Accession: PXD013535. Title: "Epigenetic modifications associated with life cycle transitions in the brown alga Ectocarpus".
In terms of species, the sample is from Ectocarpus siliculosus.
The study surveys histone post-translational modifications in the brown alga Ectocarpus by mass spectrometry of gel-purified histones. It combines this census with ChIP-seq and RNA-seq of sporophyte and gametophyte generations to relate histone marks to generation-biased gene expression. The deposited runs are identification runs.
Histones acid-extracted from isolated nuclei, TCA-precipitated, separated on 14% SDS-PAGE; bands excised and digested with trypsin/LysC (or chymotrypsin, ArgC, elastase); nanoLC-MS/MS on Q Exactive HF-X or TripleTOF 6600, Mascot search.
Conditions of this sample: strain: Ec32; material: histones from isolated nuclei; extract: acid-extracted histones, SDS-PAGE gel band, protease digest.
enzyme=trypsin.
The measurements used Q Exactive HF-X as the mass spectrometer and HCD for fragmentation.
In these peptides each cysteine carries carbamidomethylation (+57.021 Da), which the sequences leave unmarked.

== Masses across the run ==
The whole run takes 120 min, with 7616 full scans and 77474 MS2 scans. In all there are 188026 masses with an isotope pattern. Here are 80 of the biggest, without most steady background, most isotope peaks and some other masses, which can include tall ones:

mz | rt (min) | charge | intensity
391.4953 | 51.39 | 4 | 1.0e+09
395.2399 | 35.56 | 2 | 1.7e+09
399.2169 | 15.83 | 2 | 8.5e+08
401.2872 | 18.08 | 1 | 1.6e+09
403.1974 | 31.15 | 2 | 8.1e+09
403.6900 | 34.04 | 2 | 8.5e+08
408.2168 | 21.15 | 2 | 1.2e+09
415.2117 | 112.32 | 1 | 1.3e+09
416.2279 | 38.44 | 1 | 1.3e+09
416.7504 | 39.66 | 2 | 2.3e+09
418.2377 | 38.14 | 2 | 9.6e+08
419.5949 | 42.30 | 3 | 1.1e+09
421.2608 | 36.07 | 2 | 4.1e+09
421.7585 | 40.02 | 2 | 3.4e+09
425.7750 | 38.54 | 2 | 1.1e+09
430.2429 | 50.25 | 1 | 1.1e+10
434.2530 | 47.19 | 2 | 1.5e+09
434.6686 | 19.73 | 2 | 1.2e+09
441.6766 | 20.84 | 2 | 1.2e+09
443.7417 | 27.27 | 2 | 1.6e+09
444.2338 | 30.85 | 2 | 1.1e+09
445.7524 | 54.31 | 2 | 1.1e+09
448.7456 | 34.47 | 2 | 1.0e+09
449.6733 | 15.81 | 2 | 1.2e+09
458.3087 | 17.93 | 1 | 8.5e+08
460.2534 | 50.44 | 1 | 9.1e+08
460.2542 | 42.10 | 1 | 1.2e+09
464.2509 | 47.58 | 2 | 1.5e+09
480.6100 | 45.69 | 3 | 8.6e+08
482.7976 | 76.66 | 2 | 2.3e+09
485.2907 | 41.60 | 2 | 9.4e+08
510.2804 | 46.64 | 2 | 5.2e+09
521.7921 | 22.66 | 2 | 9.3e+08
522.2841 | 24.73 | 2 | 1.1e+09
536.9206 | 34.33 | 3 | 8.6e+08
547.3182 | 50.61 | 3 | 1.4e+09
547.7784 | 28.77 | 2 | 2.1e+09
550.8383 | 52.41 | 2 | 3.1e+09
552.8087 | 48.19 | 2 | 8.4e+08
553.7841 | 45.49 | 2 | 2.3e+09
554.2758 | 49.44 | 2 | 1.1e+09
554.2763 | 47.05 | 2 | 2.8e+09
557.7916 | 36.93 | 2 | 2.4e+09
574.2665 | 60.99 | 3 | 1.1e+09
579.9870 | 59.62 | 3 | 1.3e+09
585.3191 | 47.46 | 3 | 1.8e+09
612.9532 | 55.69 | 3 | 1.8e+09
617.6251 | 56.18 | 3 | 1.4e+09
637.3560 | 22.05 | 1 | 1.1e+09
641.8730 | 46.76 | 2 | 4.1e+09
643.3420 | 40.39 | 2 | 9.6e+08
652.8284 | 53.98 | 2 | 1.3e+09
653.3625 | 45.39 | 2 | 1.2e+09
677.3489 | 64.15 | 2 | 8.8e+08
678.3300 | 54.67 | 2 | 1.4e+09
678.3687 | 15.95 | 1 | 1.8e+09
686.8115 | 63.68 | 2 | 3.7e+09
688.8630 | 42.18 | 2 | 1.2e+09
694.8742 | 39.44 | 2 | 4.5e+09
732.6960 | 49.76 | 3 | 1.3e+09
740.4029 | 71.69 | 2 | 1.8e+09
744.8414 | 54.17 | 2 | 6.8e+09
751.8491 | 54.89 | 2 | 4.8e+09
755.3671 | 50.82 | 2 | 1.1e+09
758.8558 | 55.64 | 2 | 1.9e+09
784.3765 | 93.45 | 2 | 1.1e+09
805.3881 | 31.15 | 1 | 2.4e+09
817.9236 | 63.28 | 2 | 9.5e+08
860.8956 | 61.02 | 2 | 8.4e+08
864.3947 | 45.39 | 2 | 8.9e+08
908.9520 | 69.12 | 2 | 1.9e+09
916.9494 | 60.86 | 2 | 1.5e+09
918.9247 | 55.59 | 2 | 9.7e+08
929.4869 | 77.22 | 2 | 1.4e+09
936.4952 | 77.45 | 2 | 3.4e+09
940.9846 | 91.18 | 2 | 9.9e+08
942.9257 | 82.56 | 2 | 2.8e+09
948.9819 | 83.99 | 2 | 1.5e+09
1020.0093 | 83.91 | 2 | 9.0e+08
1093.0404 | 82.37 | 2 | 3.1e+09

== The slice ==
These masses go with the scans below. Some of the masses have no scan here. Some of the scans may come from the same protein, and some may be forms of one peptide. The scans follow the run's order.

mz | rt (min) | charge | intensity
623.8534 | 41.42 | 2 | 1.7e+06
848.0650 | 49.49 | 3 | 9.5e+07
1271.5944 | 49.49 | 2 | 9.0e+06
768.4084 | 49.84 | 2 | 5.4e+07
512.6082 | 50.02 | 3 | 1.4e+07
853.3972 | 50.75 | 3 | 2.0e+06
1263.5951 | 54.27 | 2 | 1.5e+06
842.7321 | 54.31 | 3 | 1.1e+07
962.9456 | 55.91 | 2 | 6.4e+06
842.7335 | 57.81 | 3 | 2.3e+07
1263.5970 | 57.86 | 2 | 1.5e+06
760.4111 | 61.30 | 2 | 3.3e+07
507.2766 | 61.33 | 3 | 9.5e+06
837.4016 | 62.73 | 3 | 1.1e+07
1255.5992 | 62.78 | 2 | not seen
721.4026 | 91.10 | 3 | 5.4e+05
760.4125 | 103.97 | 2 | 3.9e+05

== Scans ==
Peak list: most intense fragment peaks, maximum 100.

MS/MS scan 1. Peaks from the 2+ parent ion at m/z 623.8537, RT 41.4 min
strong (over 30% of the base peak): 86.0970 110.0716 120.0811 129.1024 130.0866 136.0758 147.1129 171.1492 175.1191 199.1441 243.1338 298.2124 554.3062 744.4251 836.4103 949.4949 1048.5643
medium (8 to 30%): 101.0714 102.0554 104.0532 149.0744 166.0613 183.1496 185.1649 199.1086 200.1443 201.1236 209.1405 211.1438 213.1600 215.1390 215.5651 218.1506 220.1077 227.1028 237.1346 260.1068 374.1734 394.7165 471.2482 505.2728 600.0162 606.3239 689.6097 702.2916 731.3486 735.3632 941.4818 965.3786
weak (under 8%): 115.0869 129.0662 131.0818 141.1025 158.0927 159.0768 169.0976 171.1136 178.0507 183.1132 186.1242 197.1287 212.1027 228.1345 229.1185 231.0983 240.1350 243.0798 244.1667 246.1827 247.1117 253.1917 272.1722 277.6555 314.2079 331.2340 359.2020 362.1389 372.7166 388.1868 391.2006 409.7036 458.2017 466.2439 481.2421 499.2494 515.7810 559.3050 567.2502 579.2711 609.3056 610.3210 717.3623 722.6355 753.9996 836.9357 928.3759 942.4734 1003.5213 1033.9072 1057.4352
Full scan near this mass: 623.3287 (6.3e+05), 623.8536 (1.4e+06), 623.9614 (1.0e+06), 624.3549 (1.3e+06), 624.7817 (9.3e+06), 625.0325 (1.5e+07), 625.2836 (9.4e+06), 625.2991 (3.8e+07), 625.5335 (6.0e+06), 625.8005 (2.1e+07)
Peak annotations:
y(1) +R: 175.1191
y(5): 505.2728
y(6) +T: 606.3239
y(7) +E: 735.3632
y(8) +T: 836.4103
y(9) +L: 949.4949
y(10) +V: 1048.5643
b(2) +VV: 199.1441
b(3) +V: 298.2124
y(1)-NH3: 158.0927
y(8)-H2O^2: 409.7036
y(9)-H2O^2: 466.2439
y(10)-H2O^2: 515.7810
a(2): 171.1492
int(VLT): 314.2079
imm L/I: 86.0970
imm E: 102.0554
ID: VVVLTETGTTAR
Match confidence: very strong

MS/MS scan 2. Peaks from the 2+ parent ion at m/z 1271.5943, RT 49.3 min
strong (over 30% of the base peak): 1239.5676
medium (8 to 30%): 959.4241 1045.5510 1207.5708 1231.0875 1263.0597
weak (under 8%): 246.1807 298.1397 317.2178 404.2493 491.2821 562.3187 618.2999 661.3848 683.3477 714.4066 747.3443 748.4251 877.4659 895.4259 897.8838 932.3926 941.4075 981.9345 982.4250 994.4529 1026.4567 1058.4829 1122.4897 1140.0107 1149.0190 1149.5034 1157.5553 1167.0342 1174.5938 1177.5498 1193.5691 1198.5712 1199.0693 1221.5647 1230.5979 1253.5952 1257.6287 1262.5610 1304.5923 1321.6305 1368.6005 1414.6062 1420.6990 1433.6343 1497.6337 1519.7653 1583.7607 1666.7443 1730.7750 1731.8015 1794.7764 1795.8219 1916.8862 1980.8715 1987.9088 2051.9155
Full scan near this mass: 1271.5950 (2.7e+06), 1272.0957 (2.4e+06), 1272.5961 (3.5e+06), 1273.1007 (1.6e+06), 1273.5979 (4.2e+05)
Peak annotations:
y(2) +VK: 246.1807
y(3) +A: 317.2178
y(4) +S: 404.2493
y(5) +S: 491.2821
y(6) +A: 562.3187
y(7) +V: 661.3848
y(8) +S: 748.4251
y(9) +E: 877.4659
y(11) +PA: 1045.5510
y(12) +E: 1174.5938
y(13) +M(+15.99): 1321.6305
y(14) +V: 1420.6990
y(15) +Y: 1583.7607
y(17) +PD: 1795.8219
b(5): 618.2999
b(6) +E: 747.3443
b(8) +PD: 959.4241
b(9) +Y: 1122.4897
b(10) +V: 1221.5647
b(11) +M(+15.99): 1368.6005
b(12) +E: 1497.6337
b(15) +PAE: 1794.7764
b(15)^2: 897.8838
b(16)^2 +S: 941.4075
b(17) +V: 1980.8715
b(18) +A: 2051.9155
b(18)^2: 1026.4567
b(21)^2 +SSA: 1149.0190
y(12)-NH3: 1157.5553
y(13)-CH4SO: 1257.6287
y(13)-NH3: 1304.5923
y(15)-CH4SO: 1519.7653
b(3)-NH3: 298.1397
b(6)-CH4SO: 683.3477
b(8)-CH4SO: 895.4259
b(9)-CH4SO: 1058.4829
b(12)-CH4SO: 1433.6343
b(15)-CH4SO: 1730.7750
b(16)-H2O^2: 932.3926
b(17)-H2O^2: 981.9345
b(17)-NH3^2: 982.4250
b(18)-CH4SO: 1987.9088
b(21)-H2O^2: 1140.0107
a(10): 1193.5691
ID: NTVM(+15.99)REPDYVM(+15.99)EPAESVASSAVK
Match confidence: very strong

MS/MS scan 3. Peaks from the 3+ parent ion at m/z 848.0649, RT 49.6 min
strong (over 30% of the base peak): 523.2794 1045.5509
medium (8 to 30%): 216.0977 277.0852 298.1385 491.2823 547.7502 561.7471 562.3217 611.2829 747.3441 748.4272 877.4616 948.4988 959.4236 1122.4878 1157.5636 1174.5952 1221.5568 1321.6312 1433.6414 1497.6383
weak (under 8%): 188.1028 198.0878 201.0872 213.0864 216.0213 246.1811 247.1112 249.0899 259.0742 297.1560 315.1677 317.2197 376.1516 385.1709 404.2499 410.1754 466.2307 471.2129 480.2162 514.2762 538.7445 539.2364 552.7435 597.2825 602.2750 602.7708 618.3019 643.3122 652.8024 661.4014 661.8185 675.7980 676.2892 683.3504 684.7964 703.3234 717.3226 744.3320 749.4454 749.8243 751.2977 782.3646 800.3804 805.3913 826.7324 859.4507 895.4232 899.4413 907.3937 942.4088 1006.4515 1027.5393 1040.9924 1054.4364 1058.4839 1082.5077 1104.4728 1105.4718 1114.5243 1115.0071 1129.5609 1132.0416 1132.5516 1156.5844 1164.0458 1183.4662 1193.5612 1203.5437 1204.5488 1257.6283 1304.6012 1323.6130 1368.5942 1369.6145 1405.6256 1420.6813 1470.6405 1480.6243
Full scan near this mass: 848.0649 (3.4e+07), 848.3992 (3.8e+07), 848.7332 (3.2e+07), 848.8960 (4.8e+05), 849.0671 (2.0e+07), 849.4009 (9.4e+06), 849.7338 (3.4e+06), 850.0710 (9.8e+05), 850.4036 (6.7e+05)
The same neutral mass as scan 2, in a different charge state and at about the same time. Recurring here: that scan's y(3), y(4), y(5), y(6), y(9), y(11), y(12) and y(13).
Peak annotations:
y(2) +VK: 246.1811
y(3) +A: 317.2197
y(4) +S: 404.2499
y(5) +S: 491.2823
y(6) +A: 562.3217
y(9) +ESV: 877.4616
y(10) +A: 948.4988
y(11) +P: 1045.5509
y(11)^2: 523.2794
y(12) +E: 1174.5952
y(13) +M(+15.99): 1321.6312
y(19)^2: 1040.9924
y(21)^2 +VM(+15.99): 1164.0458
b(2) +NT: 216.0977
b(3) +V: 315.1677
b(5) +M(+15.99)R: 618.3019
b(6) +E: 747.3441
b(8) +PD: 959.4236
b(8)^2: 480.2162
b(9) +Y: 1122.4878
b(9)^2: 561.7471
b(10) +V: 1221.5568
b(10)^2: 611.2829
b(11) +M(+15.99): 1368.5942
b(11)^2: 684.7964
b(12) +E: 1497.6383
y(9)-H2O: 859.4507
y(11)-H2O: 1027.5393
y(11)-H2O^2: 514.2762
y(12)-H2O: 1156.5844
y(12)-NH3: 1157.5636
y(13)-CH4SO: 1257.6283
y(13)-NH3: 1304.6012
y(13)-NH3^2: 652.8024
y(21)-CH4SO^2: 1132.0416
b(2)-H2O: 198.0878
b(3)-H2O: 297.1560
b(3)-NH3: 298.1385
b(6)-CH4SO: 683.3504
b(8)-CH4SO: 895.4232
b(8)-H2O^2: 471.2129
b(9)-CH4SO: 1058.4839
b(9)-H2O: 1104.4728
b(9)-H2O^2: 552.7435
b(10)-H2O: 1203.5437
b(10)-H2O^2: 602.2750
b(10)-NH3^2: 602.7708
b(11)-H2O^2: 675.7980
b(11)-NH3^2: 676.2892
b(12)-CH4SO: 1433.6414
a(2): 188.1028
a(10): 1193.5612
p-CH4SO^3: 826.7324
int(AE): 201.0872
int(PD): 213.0864
int(VM(+15.99)): 247.1112
int(M(+15.99)E-CO): 249.0899
int(M(+15.99)E-H2O): 259.0742
int(M(+15.99)E): 277.0852
int(PDY): 376.1516
int(PAES): 385.1709
int(YVM(+15.99)): 410.1754
int(PDYVM(+15.99)E): 751.2977
b(9)-H2O+i: 1105.4718
y(21)-CH4SO^2+i: 1132.5516
b(10)-H2O+i: 1204.5488
ID: NTVM(+15.99)REPDYVM(+15.99)EPAESVASSAVK
Match confidence: very strong

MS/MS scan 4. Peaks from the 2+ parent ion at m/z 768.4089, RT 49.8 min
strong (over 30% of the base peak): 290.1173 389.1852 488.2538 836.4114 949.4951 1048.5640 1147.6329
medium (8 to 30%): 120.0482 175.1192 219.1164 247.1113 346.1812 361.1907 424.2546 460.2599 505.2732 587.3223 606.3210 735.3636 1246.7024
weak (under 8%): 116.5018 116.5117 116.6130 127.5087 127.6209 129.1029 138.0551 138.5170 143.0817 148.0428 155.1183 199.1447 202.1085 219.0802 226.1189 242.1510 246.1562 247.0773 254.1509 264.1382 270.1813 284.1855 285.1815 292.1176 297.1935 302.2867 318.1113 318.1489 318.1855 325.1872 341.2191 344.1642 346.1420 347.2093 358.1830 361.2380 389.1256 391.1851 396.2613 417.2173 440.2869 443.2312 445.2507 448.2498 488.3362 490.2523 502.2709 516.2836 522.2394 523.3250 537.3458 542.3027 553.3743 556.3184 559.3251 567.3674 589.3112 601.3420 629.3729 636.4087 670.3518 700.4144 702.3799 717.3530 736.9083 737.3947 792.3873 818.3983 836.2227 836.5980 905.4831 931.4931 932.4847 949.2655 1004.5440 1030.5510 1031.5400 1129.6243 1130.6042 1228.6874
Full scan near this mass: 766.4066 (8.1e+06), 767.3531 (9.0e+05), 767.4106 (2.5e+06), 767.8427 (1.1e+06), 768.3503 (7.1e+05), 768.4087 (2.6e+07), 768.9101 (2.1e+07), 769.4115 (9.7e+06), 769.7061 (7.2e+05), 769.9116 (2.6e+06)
Relative to scan 1, this peptide measures about 289.11 Da heavier. The peaks in common include scan 1's y(1), y(5), y(6), y(7), y(8), y(9) and y(10). Moved by the same mass: that scan's b(2) to 488.2538 (b(5) here), b(3) to 587.3223 (b(6) here).
Peak annotations:
y(1) +R: 175.1192
y(2) +A: 246.1562
y(4) +TT: 448.2498
y(5) +G: 505.2732
y(6) +T: 606.3210
y(7) +E: 735.3636
y(8) +T: 836.4114
y(9) +L: 949.4951
y(10) +V: 1048.5640
y(11) +V: 1147.6329
y(12) +V: 1246.7024
b(2) +AA: 143.0817
b(3) +M(+15.99): 290.1173
b(4) +V: 389.1852
b(5) +V: 488.2538
b(6) +V: 587.3223
b(10): 1031.5400
y(7)-H2O: 717.3530
y(8)-H2O: 818.3983
y(9)-H2O: 931.4931
y(10)-H2O: 1030.5510
y(11)-H2O: 1129.6243
y(11)-NH3: 1130.6042
y(12)-H2O: 1228.6874
b(3)-CH4SO: 226.1189
b(4)-CH4SO: 325.1872
b(5)-CH4SO: 424.2546
b(6)-CH4SO: 523.3250
b(7)-CH4SO: 636.4087
a(4): 361.1907
a(5): 460.2599
a(6): 559.3251
int(VV): 199.1447
int(AM(+15.99)): 219.0802
int(M(+15.99)V-CO): 219.1164
int(M(+15.99)V): 247.1113
int(AM(+15.99)V): 318.1489
int(M(+15.99)VV): 346.1812
int(AM(+15.99)VV): 417.2173
int(M(+15.99)VVV): 445.2507
ID: AAM(+15.99)VVVLTETGTTAR
Match confidence: very strong

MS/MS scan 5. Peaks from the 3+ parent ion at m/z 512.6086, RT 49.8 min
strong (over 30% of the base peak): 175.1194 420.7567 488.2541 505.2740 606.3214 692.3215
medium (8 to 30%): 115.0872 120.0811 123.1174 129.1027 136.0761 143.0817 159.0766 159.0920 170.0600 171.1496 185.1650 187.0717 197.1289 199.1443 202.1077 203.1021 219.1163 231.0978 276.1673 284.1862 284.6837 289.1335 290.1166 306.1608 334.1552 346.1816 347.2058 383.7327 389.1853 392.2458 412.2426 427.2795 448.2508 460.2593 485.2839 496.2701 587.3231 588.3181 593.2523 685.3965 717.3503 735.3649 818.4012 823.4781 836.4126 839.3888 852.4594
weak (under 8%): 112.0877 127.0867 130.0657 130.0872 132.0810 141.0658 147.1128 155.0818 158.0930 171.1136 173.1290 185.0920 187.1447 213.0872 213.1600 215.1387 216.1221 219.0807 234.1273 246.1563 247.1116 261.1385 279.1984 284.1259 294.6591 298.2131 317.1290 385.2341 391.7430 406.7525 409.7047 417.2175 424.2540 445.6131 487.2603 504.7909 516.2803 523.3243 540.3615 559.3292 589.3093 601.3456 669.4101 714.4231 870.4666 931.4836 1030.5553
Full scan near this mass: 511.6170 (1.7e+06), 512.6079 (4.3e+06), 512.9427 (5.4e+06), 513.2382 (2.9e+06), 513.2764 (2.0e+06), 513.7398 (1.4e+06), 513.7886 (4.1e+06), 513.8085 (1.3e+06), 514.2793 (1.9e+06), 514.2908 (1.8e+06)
The same neutral mass as scan 4, at another charge and at about the same time. Recurring here: scan 4's b(6), y(1), y(2), y(4), y(5), y(6), y(7) and y(8).
Peak annotations:
y(1) +R: 175.1194
y(2) +A: 246.1563
y(3) +T: 347.2058
y(4) +T: 448.2508
y(5) +G: 505.2740
y(6) +T: 606.3214
y(7) +E: 735.3649
y(8) +T: 836.4126
b(2) +AA: 143.0817
b(3) +M(+15.99): 290.1166
b(4) +V: 389.1853
b(5) +V: 488.2541
b(6) +V: 587.3231
y(1)-NH3: 158.0930
y(5)-H2O: 487.2603
y(6)-H2O^2: 294.6591
y(7)-H2O: 717.3503
y(8)-H2O: 818.4012
y(8)-H2O^2: 409.7047
y(9)-H2O: 931.4836
y(10)-H2O: 1030.5553
b(5)-CH4SO: 424.2540
b(6)-CH4SO: 523.3243
a(2): 115.0872
a(5): 460.2593
a(6): 559.3292
int(VVV): 298.2131
int(M(+15.99)VV): 346.1816
int(AM(+15.99)VV): 417.2175
imm R-NH3: 112.0877
ID: AAM(+15.99)VVVLTETGTTAR
Match confidence: very strong

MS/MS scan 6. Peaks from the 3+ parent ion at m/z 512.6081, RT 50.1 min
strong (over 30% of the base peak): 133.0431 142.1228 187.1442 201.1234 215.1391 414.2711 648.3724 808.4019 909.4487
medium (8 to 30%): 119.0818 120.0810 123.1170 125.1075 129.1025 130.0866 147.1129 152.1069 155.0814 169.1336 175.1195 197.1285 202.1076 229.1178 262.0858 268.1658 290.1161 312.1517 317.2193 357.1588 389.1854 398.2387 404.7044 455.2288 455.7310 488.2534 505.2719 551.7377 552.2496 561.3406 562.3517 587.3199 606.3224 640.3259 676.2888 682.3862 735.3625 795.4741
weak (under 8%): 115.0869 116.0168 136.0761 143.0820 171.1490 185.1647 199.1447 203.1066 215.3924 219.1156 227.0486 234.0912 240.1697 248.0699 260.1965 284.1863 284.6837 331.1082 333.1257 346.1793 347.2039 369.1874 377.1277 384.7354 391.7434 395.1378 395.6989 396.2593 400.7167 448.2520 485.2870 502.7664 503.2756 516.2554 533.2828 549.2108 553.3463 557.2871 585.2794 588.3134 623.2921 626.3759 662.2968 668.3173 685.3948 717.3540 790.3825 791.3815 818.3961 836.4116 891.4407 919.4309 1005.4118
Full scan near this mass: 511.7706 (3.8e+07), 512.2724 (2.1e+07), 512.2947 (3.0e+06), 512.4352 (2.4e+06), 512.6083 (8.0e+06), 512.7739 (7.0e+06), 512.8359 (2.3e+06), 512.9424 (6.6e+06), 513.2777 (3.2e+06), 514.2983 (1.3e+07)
Same neutral mass as scan 4, in a different charge state and at about the same time. Recurring here: scan 4's b(5), b(6), y(1), y(4), y(5), y(6), y(7) and y(8).
Peak annotations:
y(1) +R: 175.1195
y(3) +TA: 347.2039
y(4) +T: 448.2520
y(5) +G: 505.2719
y(6) +T: 606.3224
y(7) +E: 735.3625
y(8) +T: 836.4116
b(2) +AA: 143.0820
b(3) +M(+15.99): 290.1161
b(4) +V: 389.1854
b(5) +V: 488.2534
b(6) +V: 587.3199
y(6)-H2O: 588.3134
y(7)-H2O: 717.3540
y(8)-H2O: 818.3961
a(2): 115.0869
ID: AAM(+15.99)VVVLTETGTTAR
Match confidence: strong

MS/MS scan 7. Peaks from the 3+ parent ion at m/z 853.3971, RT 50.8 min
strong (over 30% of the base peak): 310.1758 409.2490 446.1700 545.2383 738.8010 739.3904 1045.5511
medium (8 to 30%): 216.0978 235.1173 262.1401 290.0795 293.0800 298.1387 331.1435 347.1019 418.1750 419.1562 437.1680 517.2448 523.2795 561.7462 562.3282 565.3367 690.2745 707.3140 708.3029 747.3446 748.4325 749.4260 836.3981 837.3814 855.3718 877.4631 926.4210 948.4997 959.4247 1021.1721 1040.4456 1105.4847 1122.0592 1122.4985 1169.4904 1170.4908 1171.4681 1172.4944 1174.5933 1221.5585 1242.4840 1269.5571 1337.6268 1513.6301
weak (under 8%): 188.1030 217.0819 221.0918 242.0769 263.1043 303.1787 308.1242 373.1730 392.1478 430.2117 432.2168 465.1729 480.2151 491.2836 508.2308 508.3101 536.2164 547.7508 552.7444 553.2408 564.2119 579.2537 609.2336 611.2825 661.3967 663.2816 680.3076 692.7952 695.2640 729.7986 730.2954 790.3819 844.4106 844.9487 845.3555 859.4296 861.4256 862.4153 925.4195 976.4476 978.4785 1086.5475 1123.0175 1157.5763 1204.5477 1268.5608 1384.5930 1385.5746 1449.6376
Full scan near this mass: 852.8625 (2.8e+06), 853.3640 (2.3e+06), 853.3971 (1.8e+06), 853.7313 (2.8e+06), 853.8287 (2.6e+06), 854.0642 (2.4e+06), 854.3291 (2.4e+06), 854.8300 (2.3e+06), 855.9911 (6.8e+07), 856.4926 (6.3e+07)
Compared with scan 2, this peptide measures about 16.00 Da heavier. Shared peaks include scan 2's b(8), b(9), b(10), y(5), y(7), y(9), y(11) and y(12). Shifted by that mass: scan 2's b(11) to 1384.5930, b(12) to 1513.6301, y(13) to 1337.6268.
Peak annotations:
y(5): 491.2836
y(7) +VA: 661.3967
y(9) +ES: 877.4631
y(10) +A: 948.4997
y(11) +P: 1045.5511
y(11)^2: 523.2795
y(12) +E: 1174.5933
y(13) +M(+31.99): 1337.6268
b(2) +NT: 216.0978
b(6): 747.3446
b(8) +PD: 959.4247
b(8)^2: 480.2151
b(9) +Y: 1122.4985
b(9)^2: 561.7462
b(10) +V: 1221.5585
b(10)^2: 611.2825
b(11) +M(+31.99): 1384.5930
b(11)^2: 692.7952
b(12) +E: 1513.6301
y(12)-NH3: 1157.5763
b(3)-NH3: 298.1387
b(9)-H2O^2: 552.7444
b(9)-NH3^2: 553.2408
b(12)-CH4SO: 1449.6376
a(2): 188.1030
int(VM(+31.99)E): 392.1478
ID: NTVM(+15.99)REPDYVM(+31.99)EPAESVASSAVK
Match confidence: strong

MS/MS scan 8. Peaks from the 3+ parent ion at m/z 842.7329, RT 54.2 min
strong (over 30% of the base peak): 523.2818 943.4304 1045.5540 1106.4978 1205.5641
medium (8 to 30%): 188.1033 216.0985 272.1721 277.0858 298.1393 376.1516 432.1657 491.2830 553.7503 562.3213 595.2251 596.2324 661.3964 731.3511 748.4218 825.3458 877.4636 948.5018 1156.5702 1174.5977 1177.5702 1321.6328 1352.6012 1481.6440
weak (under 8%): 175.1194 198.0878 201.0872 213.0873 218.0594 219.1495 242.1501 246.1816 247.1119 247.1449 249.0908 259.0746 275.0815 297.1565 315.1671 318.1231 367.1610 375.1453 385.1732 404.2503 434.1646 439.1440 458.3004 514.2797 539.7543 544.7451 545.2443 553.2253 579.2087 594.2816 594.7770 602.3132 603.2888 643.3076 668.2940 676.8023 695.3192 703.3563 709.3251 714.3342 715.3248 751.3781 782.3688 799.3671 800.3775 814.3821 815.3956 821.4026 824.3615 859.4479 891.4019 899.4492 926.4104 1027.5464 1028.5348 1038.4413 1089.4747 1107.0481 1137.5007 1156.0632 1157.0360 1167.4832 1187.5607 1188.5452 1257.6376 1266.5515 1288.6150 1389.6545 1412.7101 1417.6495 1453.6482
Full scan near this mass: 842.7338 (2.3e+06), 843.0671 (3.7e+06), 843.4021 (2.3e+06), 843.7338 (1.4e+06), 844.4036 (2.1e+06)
Compared with scan 3, the neutral mass is about 16.00 Da lighter. The peaks in common include scan 3's y(5), y(6), y(9), y(10), y(11), y(11)^2, y(12) and y(13). Moved by the same mass, divided by the ion's charge: that scan's b(5) to 602.3132, b(6) to 731.3511, b(8) to 943.4304, b(9) to 1106.4978, b(9)^2 to 553.7503.
Peak annotations:
y(2) +VK: 246.1816
y(4) +SA: 404.2503
y(5) +S: 491.2830
y(6) +A: 562.3213
y(8) +SV: 748.4218
y(9) +E: 877.4636
y(10) +A: 948.5018
y(11) +P: 1045.5540
y(11)^2: 523.2818
y(12) +E: 1174.5977
y(13) +M(+15.99): 1321.6328
y(21)^2: 1156.0632
b(2) +NT: 216.0985
b(3) +V: 315.1671
b(5) +MR: 602.3132
b(6) +E: 731.3511
b(8) +PD: 943.4304
b(9) +Y: 1106.4978
b(9)^2: 553.7503
b(10) +V: 1205.5641
b(10)^2: 603.2888
b(11) +M(+15.99): 1352.6012
b(11)^2: 676.8023
b(12) +E: 1481.6440
y(9)-H2O: 859.4479
y(11)-H2O: 1027.5464
y(11)-NH3: 1028.5348
y(11)-H2O^2: 514.2797
y(13)-CH4SO: 1257.6376
b(2)-H2O: 198.0878
b(3)-H2O: 297.1565
b(3)-NH3: 298.1393
b(8)-NH3: 926.4104
b(9)-NH3: 1089.4747
b(9)-H2O^2: 544.7451
b(10)-H2O: 1187.5607
b(10)-NH3: 1188.5452
b(10)-H2O^2: 594.2816
b(10)-NH3^2: 594.7770
b(11)-NH3^2: 668.2940
b(12)-CH4SO: 1417.6495
a(2): 188.1033
a(6): 703.3563
a(10): 1177.5702
a(12): 1453.6482
p-CH4SO^3: 821.4026
int(AE): 201.0872
int(PD): 213.0873
int(VM(+15.99)): 247.1119
int(M(+15.99)E-CO): 249.0908
int(M(+15.99)E-H2O): 259.0746
int(M(+15.99)E): 277.0858
int(PDY): 376.1516
int(PAES): 385.1732
b(9)-H2O^2+i: 545.2443
y(21)^2+i: 1156.5702
ID: NTVMREPDYVM(+15.99)EPAESVASSAVK
Match confidence: very strong

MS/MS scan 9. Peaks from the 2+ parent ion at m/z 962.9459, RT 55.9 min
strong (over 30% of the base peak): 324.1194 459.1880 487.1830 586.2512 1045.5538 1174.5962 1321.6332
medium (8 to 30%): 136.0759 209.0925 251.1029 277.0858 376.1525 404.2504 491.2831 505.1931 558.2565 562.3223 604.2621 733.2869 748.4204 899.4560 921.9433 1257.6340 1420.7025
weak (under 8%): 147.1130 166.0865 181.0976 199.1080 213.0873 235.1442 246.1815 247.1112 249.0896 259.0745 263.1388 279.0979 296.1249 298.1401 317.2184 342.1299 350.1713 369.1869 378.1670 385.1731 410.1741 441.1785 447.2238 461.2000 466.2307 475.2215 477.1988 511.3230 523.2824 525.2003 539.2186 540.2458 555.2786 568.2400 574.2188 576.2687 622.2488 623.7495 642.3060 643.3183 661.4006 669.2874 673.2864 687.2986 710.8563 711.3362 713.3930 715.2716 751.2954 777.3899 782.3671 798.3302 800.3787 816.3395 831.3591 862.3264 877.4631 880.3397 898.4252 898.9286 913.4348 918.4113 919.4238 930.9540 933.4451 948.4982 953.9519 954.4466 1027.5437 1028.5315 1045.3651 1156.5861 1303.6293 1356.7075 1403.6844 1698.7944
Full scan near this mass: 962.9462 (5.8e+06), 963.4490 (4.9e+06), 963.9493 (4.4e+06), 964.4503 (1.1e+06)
Against scan 8, this peptide measures about 601.30 Da lighter. The peaks in common include scan 8's y(6), y(8), y(9), y(10), y(11), y(11)^2, y(12) and y(13). Moved by the same mass: scan 8's b(8) to 342.1299 (b(3) here), b(9) to 505.1931 (b(4) here), b(10) to 604.2621 (b(5) here), b(11) to 751.2954 (b(6) here), b(12) to 880.3397 (b(7) here).
Peak annotations:
y(1) +K: 147.1130
y(2) +V: 246.1815
y(3) +A: 317.2184
y(4) +S: 404.2504
y(5) +S: 491.2831
y(6) +A: 562.3223
y(8) +SV: 748.4204
y(9) +E: 877.4631
y(10) +A: 948.4982
y(11) +P: 1045.5538
y(11)^2: 523.2824
y(12) +E: 1174.5962
y(13) +M(+15.99): 1321.6332
y(14) +V: 1420.7025
y(14)^2: 710.8563
y(16) +DY: 1698.7944
y(17)^2 +P: 898.4252
b(3) +EPD: 342.1299
b(4) +Y: 505.1931
b(5) +V: 604.2621
b(6) +M(+15.99): 751.2954
b(7) +E: 880.3397
y(11)-H2O: 1027.5437
y(11)-NH3: 1028.5315
y(12)-H2O: 1156.5861
y(13)-CH4SO: 1257.6340
y(13)-H2O: 1303.6293
y(14)-CH4SO: 1356.7075
y(14)-NH3: 1403.6844
b(2)-H2O: 209.0925
b(3)-H2O: 324.1194
b(4)-H2O: 487.1830
b(5)-H2O: 586.2512
b(6)-CH4SO: 687.2986
b(6)-H2O: 733.2869
b(7)-CH4SO: 816.3395
b(7)-H2O: 862.3264
a(2): 199.1080
a(4): 477.1988
a(5): 576.2687
p-CH4SO^2: 930.9540
int(PD): 213.0873
int(YV-CO): 235.1442
int(VM(+15.99)): 247.1112
int(M(+15.99)E-CO): 249.0896
int(DY-CO): 251.1029
int(M(+15.99)E-H2O): 259.0745
int(YV): 263.1388
int(M(+15.99)E): 277.0858
int(DY): 279.0979
int(EPA): 298.1401
int(PDY): 376.1525
int(DYV): 378.1670
int(PAES): 385.1731
int(YVM(+15.99)): 410.1741
int(PDYV): 475.2215
int(DYVM(+15.99)): 525.2003
int(YVM(+15.99)E): 539.2186
int(PAESVA): 555.2786
imm Y: 136.0759
y(17)^2+i: 898.9286
ID: EPDYVM(+15.99)EPAESVASSAVK
Match confidence: very strong

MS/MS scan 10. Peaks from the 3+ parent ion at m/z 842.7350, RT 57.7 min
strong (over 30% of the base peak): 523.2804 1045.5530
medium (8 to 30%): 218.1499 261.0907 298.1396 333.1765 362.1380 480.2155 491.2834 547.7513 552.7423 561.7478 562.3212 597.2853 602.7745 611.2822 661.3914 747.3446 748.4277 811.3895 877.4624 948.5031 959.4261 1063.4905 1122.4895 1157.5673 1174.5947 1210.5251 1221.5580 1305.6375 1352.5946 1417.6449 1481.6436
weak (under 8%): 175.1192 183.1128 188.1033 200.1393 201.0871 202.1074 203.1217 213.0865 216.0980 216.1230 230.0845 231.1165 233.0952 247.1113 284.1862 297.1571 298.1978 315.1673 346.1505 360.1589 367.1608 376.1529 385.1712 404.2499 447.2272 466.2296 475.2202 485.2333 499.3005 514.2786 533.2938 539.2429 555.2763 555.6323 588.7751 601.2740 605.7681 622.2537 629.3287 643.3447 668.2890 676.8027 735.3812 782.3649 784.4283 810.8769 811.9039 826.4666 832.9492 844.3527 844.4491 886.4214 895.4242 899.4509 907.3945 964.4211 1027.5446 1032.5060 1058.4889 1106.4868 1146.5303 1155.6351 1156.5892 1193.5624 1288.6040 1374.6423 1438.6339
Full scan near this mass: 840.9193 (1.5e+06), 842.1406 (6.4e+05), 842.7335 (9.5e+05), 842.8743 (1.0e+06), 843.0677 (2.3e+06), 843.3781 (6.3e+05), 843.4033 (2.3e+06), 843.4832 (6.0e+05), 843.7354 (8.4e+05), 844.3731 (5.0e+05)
The same precursor as scan 8, but 4 min later. A modification may sit on another residue here, which would move the fragments between the two sites. Shared peaks include scan 8's y(5), y(6), y(8), y(9), y(10), y(11), y(11)^2 and y(12).
Peak annotations:
y(4): 404.2499
y(5) +S: 491.2834
y(6) +A: 562.3212
y(7) +V: 661.3914
y(8) +S: 748.4277
y(9) +E: 877.4624
y(10) +A: 948.5031
y(11) +P: 1045.5530
y(11)^2: 523.2804
y(12) +E: 1174.5947
y(13) +M: 1305.6375
b(2) +NT: 216.0980
b(3) +V: 315.1673
b(6) +M(+15.99)RE: 747.3446
b(8) +PD: 959.4261
b(8)^2: 480.2155
b(9) +Y: 1122.4895
b(9)^2: 561.7478
b(10) +V: 1221.5580
b(10)^2: 611.2822
b(11) +M: 1352.5946
b(11)^2: 676.8027
b(12) +E: 1481.6436
y(11)-H2O: 1027.5446
y(11)-H2O^2: 514.2786
y(12)-H2O: 1156.5892
y(12)-NH3: 1157.5673
y(13)-NH3: 1288.6040
b(3)-H2O: 297.1571
b(3)-NH3: 298.1396
b(5)-NH3: 601.2740
b(8)-CH4SO: 895.4242
b(9)-CH4SO: 1058.4889
b(9)-H2O^2: 552.7423
b(10)-NH3^2: 602.7745
b(11)-NH3^2: 668.2890
b(12)-CH4SO: 1417.6449
a(2): 188.1033
a(10): 1193.5624
int(AE): 201.0871
int(VM-CO): 203.1217
int(PD): 213.0865
int(VM): 231.1165
int(ME-CO): 233.0952
int(VM(+15.99)): 247.1113
int(ME): 261.0907
int(VME): 360.1589
int(PDY): 376.1529
int(PAES): 385.1712
int(PDYV): 475.2202
int(PAESVA): 555.2763
ID: NTVM(+15.99)REPDYVMEPAESVASSAVK
Match confidence: very strong

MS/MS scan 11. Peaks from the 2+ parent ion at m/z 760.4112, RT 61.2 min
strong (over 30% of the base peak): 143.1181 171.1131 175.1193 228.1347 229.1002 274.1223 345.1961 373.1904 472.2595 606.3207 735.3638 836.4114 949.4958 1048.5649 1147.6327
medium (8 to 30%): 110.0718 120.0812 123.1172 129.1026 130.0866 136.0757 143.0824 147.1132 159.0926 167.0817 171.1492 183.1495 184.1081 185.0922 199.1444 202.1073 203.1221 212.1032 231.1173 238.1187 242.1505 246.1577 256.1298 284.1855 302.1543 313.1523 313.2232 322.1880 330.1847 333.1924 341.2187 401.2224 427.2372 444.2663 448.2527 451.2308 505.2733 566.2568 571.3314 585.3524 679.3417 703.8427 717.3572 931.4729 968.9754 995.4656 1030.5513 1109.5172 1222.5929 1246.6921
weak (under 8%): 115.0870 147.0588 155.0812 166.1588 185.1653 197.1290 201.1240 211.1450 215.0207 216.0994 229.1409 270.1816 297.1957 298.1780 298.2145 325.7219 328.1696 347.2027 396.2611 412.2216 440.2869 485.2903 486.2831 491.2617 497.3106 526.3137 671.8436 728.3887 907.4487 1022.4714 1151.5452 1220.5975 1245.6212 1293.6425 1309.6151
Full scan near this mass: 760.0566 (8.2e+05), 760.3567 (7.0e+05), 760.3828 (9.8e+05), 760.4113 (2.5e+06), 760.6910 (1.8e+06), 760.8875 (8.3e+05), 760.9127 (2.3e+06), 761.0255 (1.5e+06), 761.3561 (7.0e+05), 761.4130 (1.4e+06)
Relative to scan 6, the neutral mass is about 15.99 Da lighter. The peaks in common include scan 6's b(2), y(1), y(3), y(4), y(5), y(6), y(7) and y(8). Moved by the same mass: scan 6's b(3) to 274.1223, b(4) to 373.1904, b(5) to 472.2595, b(6) to 571.3314.
Peak annotations:
y(1) +R: 175.1193
y(2) +A: 246.1577
y(3) +T: 347.2027
y(4) +T: 448.2527
y(5) +G: 505.2733
y(6) +T: 606.3207
y(7) +E: 735.3638
y(8) +T: 836.4114
y(9) +L: 949.4958
y(10) +V: 1048.5649
y(11) +V: 1147.6327
y(12) +V: 1246.6921
b(2) +AA: 143.0824
b(3) +M: 274.1223
b(4) +V: 373.1904
b(5) +V: 472.2595
b(6) +V: 571.3314
y(7)-H2O: 717.3572
y(10)-H2O: 1030.5513
a(2): 115.0870
a(4): 345.1961
a(5): 444.2663
int(VV-CO): 171.1492
int(VV): 199.1444
int(MV-CO): 203.1221
int(MV): 231.1173
int(VVV): 298.2145
int(AMV): 302.1543
int(MVV): 330.1847
int(AMVV): 401.2224
ID: AAMVVVLTETGTTAR
Match confidence: very strong

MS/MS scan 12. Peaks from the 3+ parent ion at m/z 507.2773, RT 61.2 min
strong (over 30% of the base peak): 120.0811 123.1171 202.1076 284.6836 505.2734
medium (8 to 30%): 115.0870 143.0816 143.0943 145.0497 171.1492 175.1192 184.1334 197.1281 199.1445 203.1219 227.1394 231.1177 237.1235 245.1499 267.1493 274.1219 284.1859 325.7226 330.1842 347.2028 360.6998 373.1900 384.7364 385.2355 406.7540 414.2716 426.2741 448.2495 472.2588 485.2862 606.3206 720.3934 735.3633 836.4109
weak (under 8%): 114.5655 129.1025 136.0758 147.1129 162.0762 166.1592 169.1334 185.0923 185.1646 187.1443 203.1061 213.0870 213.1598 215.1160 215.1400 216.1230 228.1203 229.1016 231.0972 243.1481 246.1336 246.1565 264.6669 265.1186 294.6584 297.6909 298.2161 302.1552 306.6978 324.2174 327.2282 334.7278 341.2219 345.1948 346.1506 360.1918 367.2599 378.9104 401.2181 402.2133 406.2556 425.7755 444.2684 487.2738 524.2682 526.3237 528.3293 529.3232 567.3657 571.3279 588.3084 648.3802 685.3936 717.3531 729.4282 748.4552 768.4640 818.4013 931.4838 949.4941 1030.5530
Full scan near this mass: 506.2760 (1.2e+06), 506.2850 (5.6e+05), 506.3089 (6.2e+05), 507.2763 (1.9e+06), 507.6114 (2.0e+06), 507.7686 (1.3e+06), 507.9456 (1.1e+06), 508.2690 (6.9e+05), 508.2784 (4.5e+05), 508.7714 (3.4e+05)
Same neutral mass as scan 11, in a different charge state and at about the same time. Recurring here: that scan's y(2), y(3), y(4), y(5), y(6), y(7), y(8) and y(9).
Peak annotations:
y(1) +R: 175.1192
y(2) +A: 246.1565
y(3) +T: 347.2028
y(4) +T: 448.2495
y(5) +G: 505.2734
y(6) +T: 606.3206
y(7) +E: 735.3633
y(8) +T: 836.4109
y(9) +L: 949.4941
b(2) +AA: 143.0816
b(3) +M: 274.1219
b(4) +V: 373.1900
b(5) +V: 472.2588
b(6) +V: 571.3279
y(6)-H2O: 588.3084
y(6)-H2O^2: 294.6584
y(7)-H2O: 717.3531
y(8)-H2O: 818.4013
y(9)-H2O: 931.4838
y(10)-H2O: 1030.5530
a(2): 115.0870
a(4): 345.1948
int(AMV): 302.1552
int(MVV): 330.1842
ID: AAMVVVLTETGTTAR
Match confidence: very strong

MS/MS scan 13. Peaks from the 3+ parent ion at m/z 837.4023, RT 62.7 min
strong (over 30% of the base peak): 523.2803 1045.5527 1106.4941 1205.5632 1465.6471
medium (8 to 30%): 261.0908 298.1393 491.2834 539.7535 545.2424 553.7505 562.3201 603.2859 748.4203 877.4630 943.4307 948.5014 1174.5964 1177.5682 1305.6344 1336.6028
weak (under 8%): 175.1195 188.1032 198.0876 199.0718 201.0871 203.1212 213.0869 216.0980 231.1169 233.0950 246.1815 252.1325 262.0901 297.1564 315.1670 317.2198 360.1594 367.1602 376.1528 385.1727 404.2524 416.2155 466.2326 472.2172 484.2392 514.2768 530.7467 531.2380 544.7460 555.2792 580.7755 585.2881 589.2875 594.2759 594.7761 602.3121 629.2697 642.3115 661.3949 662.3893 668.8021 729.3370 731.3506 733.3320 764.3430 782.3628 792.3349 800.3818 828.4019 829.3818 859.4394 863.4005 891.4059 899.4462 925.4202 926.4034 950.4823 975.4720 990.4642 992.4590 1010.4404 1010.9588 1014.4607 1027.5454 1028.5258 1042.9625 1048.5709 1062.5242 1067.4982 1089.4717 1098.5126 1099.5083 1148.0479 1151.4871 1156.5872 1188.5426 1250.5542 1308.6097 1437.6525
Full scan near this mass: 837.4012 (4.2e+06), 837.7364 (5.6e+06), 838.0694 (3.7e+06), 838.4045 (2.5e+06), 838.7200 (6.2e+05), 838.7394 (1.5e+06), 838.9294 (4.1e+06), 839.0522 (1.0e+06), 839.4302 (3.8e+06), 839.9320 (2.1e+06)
Relative to scan 8, the neutral mass is about 15.99 Da lighter. Recurring here: scan 8's y(5), y(6), y(8), y(9), y(10), y(11), y(11)^2 and y(12). Shifted by that mass, divided by the ion's charge: that scan's b(11) to 1336.6028, b(11)^2 to 668.8021, b(12) to 1465.6471, y(13) to 1305.6344, y(21)^2 to 1148.0479.
Peak annotations:
y(2) +VK: 246.1815
y(3) +A: 317.2198
y(4) +S: 404.2524
y(5) +S: 491.2834
y(6) +A: 562.3201
y(7) +V: 661.3949
y(8) +S: 748.4203
y(9) +E: 877.4630
y(10) +A: 948.5014
y(11) +P: 1045.5527
y(11)^2: 523.2803
y(12) +E: 1174.5964
y(13) +M: 1305.6344
y(20)^2: 1098.5126
y(21)^2 +V: 1148.0479
b(2) +NT: 216.0980
b(3) +V: 315.1670
b(5) +MR: 602.3121
b(6) +E: 731.3506
b(7) +P: 828.4019
b(8) +D: 943.4307
b(8)^2: 472.2172
b(9) +Y: 1106.4941
b(9)^2: 553.7505
b(10) +V: 1205.5632
b(10)^2: 603.2859
b(11) +M: 1336.6028
b(11)^2: 668.8021
b(12) +E: 1465.6471
b(12)^2: 733.3320
y(11)-H2O: 1027.5454
y(11)-NH3: 1028.5258
y(11)-H2O^2: 514.2768
y(12)-H2O: 1156.5872
b(2)-H2O: 198.0876
b(2)-NH3: 199.0718
b(3)-H2O: 297.1564
b(3)-NH3: 298.1393
b(8)-NH3: 926.4034
b(9)-NH3: 1089.4717
b(9)-H2O^2: 544.7460
b(9)-NH3^2: 545.2424
b(10)-NH3: 1188.5426
b(10)-H2O^2: 594.2759
b(10)-NH3^2: 594.7761
a(2): 188.1032
a(10): 1177.5682
a(11): 1308.6097
a(12): 1437.6525
int(AE): 201.0871
int(VM-CO): 203.1212
int(PD): 213.0869
int(VM): 231.1169
int(ME-CO): 233.0950
int(ME): 261.0908
int(VME): 360.1594
int(PDY): 376.1528
int(PAES): 385.1727
int(PAESV): 484.2392
int(PAESVA): 555.2792
ID: NTVMREPDYVMEPAESVASSAVK
Match confidence: very strong

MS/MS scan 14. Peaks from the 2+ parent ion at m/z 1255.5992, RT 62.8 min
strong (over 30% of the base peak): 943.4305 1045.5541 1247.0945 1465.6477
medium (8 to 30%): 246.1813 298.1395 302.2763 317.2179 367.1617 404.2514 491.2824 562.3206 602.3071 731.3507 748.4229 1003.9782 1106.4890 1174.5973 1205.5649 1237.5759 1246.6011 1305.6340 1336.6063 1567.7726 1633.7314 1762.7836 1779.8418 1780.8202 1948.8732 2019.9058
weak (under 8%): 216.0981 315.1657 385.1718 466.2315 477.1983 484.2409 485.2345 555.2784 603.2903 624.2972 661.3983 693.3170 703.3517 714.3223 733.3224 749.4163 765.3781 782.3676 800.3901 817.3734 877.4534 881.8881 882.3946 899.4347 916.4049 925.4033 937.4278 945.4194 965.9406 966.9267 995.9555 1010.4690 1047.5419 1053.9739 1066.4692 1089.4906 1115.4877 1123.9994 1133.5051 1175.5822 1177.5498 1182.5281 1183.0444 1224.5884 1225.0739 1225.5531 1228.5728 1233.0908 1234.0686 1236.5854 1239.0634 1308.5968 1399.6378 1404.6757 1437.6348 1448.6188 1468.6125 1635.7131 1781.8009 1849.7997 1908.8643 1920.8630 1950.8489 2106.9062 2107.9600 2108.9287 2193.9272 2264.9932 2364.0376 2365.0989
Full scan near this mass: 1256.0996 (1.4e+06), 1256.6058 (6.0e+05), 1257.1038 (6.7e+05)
Same neutral mass as scan 13, in a different charge state and at about the same time. The peaks in common include that scan's y(5), y(6), y(7), y(8), y(9), y(11), y(12) and y(13).
Peak annotations:
y(2) +VK: 246.1813
y(3) +A: 317.2179
y(4) +S: 404.2514
y(5) +S: 491.2824
y(6) +A: 562.3206
y(7) +V: 661.3983
y(8) +S: 748.4229
y(9) +E: 877.4534
y(11) +PA: 1045.5541
y(12) +E: 1174.5973
y(13) +M: 1305.6340
y(15) +YV: 1567.7726
y(17) +PD: 1779.8418
y(18) +E: 1908.8643
b(2) +NT: 216.0981
b(3) +V: 315.1657
b(5) +MR: 602.3071
b(6) +E: 731.3507
b(8) +PD: 943.4305
b(9) +Y: 1106.4890
b(10) +V: 1205.5649
b(11) +M: 1336.6063
b(12) +E: 1465.6477
b(12)^2: 733.3224
b(14) +PA: 1633.7314
b(14)^2: 817.3734
b(15) +E: 1762.7836
b(15)^2: 881.8881
b(16) +S: 1849.7997
b(16)^2: 925.4033
b(17) +V: 1948.8732
b(18) +A: 2019.9058
b(18)^2: 1010.4690
b(19) +S: 2106.9062
b(19)^2: 1053.9739
b(21) +SA: 2264.9932
b(22) +V: 2364.0376
b(22)^2: 1182.5281
b(3)-NH3: 298.1395
b(6)-NH3: 714.3223
b(12)-NH3: 1448.6188
b(16)-H2O^2: 916.4049
b(17)-H2O^2: 965.9406
b(21)-H2O^2: 1123.9994
a(6): 703.3517
p-H2O^2: 1246.6011
p-NH3^2: 1247.0945
int(PAES): 385.1718
int(PAESV): 484.2409
int(PAESVA): 555.2784
b(15)^2+i: 882.3946
ID: NTVMREPDYVMEPAESVASSAVK
Match confidence: very strong

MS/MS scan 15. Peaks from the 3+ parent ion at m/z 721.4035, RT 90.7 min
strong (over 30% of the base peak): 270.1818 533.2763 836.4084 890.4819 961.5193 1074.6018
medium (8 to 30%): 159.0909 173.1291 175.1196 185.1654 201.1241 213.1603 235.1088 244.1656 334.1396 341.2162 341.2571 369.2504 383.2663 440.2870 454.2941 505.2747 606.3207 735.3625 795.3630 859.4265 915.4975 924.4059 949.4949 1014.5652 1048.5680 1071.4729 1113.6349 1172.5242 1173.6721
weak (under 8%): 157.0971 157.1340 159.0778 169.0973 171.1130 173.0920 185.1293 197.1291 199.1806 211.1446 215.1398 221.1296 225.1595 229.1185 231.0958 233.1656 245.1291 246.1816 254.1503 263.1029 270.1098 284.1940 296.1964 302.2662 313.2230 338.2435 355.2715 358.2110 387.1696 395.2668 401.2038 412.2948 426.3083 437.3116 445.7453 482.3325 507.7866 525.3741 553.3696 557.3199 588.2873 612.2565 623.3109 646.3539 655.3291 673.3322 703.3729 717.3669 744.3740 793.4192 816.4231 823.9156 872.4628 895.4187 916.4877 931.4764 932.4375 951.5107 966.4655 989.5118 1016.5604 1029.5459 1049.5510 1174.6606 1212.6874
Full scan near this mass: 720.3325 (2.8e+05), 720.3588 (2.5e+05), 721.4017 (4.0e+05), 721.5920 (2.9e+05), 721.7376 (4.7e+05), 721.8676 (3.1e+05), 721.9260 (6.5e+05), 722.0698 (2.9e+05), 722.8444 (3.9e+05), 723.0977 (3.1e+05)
Peak annotations:
y(1) +R: 175.1196
y(5): 505.2747
y(6) +T: 606.3207
y(7) +E: 735.3625
y(8) +T: 836.4084
y(9) +L: 949.4949
y(10) +V: 1048.5680
b(2) +TA: 173.0920
b(4) +ID: 401.2038
b(9): 915.4975
b(10) +V: 1014.5652
b(10)^2: 507.7866
b(11) +V: 1113.6349
b(11)^2: 557.3199
y(9)-H2O: 931.4764
ID: TAIDLKAAMVVVLTETGTTAR picked at isotope +1
Match confidence: very strong

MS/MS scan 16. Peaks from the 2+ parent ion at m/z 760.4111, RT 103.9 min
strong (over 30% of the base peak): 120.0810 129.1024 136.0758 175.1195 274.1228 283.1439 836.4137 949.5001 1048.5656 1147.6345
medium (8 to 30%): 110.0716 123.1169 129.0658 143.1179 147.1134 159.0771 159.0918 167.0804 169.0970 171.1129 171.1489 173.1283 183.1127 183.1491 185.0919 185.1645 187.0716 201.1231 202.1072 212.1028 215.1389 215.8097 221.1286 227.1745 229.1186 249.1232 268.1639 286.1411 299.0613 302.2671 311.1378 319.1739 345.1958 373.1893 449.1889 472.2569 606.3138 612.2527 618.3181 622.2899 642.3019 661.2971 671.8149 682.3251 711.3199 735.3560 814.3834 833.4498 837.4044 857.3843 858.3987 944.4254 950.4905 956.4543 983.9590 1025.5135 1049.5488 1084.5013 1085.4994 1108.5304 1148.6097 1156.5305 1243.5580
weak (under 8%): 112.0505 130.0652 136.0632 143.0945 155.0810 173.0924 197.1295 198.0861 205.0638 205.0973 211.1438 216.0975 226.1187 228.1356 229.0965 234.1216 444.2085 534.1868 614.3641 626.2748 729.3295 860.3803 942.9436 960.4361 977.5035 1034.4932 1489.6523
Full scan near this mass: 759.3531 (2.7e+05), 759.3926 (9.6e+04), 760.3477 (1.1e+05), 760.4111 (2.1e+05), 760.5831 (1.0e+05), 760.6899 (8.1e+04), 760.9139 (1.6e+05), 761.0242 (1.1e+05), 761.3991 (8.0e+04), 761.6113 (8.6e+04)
The same precursor as scan 11, but 43 min later. The peaks in common include that scan's b(5), y(1), y(6), y(7), y(8), y(9), y(10) and y(11).
Peak annotations:
y(1) +R: 175.1195
y(6): 606.3138
y(7) +E: 735.3560
y(8) +T: 836.4137
y(9) +L: 949.5001
y(10) +V: 1048.5656
y(11) +V: 1147.6345
b(3) +AAM: 274.1228
b(4) +V: 373.1893
b(5) +V: 472.2569
a(4): 345.1958
ID: AAMVVVLTETGTTAR
Match confidence: very strong

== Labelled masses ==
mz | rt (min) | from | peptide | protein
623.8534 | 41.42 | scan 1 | VVVLTETGTTAR | Pyruvate kinase (D7FYR2)
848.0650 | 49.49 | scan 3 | NTVM(+15.99)REPDYVM(+15.99)EPAESVASSAVK | Pyruvate kinase (D7FYR2)
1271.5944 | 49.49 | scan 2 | NTVM(+15.99)REPDYVM(+15.99)EPAESVASSAVK | Pyruvate kinase (D7FYR2)
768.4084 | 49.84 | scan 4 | AAM(+15.99)VVVLTETGTTAR | Pyruvate kinase (D7FYR2)
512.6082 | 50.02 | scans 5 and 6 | AAM(+15.99)VVVLTETGTTAR | Pyruvate kinase (D7FYR2)
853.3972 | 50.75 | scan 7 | NTVM(+15.99)REPDYVM(+31.99)EPAESVASSAVK | Pyruvate kinase (D7FYR2)
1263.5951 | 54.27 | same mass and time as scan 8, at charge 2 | NTVMREPDYVM(+15.99)EPAESVASSAVK | Pyruvate kinase (D7FYR2)
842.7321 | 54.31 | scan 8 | NTVMREPDYVM(+15.99)EPAESVASSAVK | Pyruvate kinase (D7FYR2)
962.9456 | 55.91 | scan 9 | EPDYVM(+15.99)EPAESVASSAVK | Pyruvate kinase (D7FYR2)
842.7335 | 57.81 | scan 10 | NTVM(+15.99)REPDYVMEPAESVASSAVK | Pyruvate kinase (D7FYR2)
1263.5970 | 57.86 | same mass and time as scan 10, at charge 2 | NTVM(+15.99)REPDYVMEPAESVASSAVK | Pyruvate kinase (D7FYR2)
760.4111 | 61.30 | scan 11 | AAMVVVLTETGTTAR | Pyruvate kinase (D7FYR2)
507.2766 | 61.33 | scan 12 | AAMVVVLTETGTTAR | Pyruvate kinase (D7FYR2)
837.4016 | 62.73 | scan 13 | NTVMREPDYVMEPAESVASSAVK | Pyruvate kinase (D7FYR2)
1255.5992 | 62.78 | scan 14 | NTVMREPDYVMEPAESVASSAVK | Pyruvate kinase (D7FYR2)
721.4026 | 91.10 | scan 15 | TAIDLKAAMVVVLTETGTTAR picked at isotope +1 | Pyruvate kinase (D7FYR2)
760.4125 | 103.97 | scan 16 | AAMVVVLTETGTTAR | Pyruvate kinase (D7FYR2)

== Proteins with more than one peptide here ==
- Scans 1, 2, 3, 4, 5, 6, 7, 8, 9, 10, 11, 12, 13, 14, 15 and 16: 5 peptides of Pyruvate kinase (Esi_0349_0012, D7FYR2). These scans cover residues 373-416 of its 504 residues.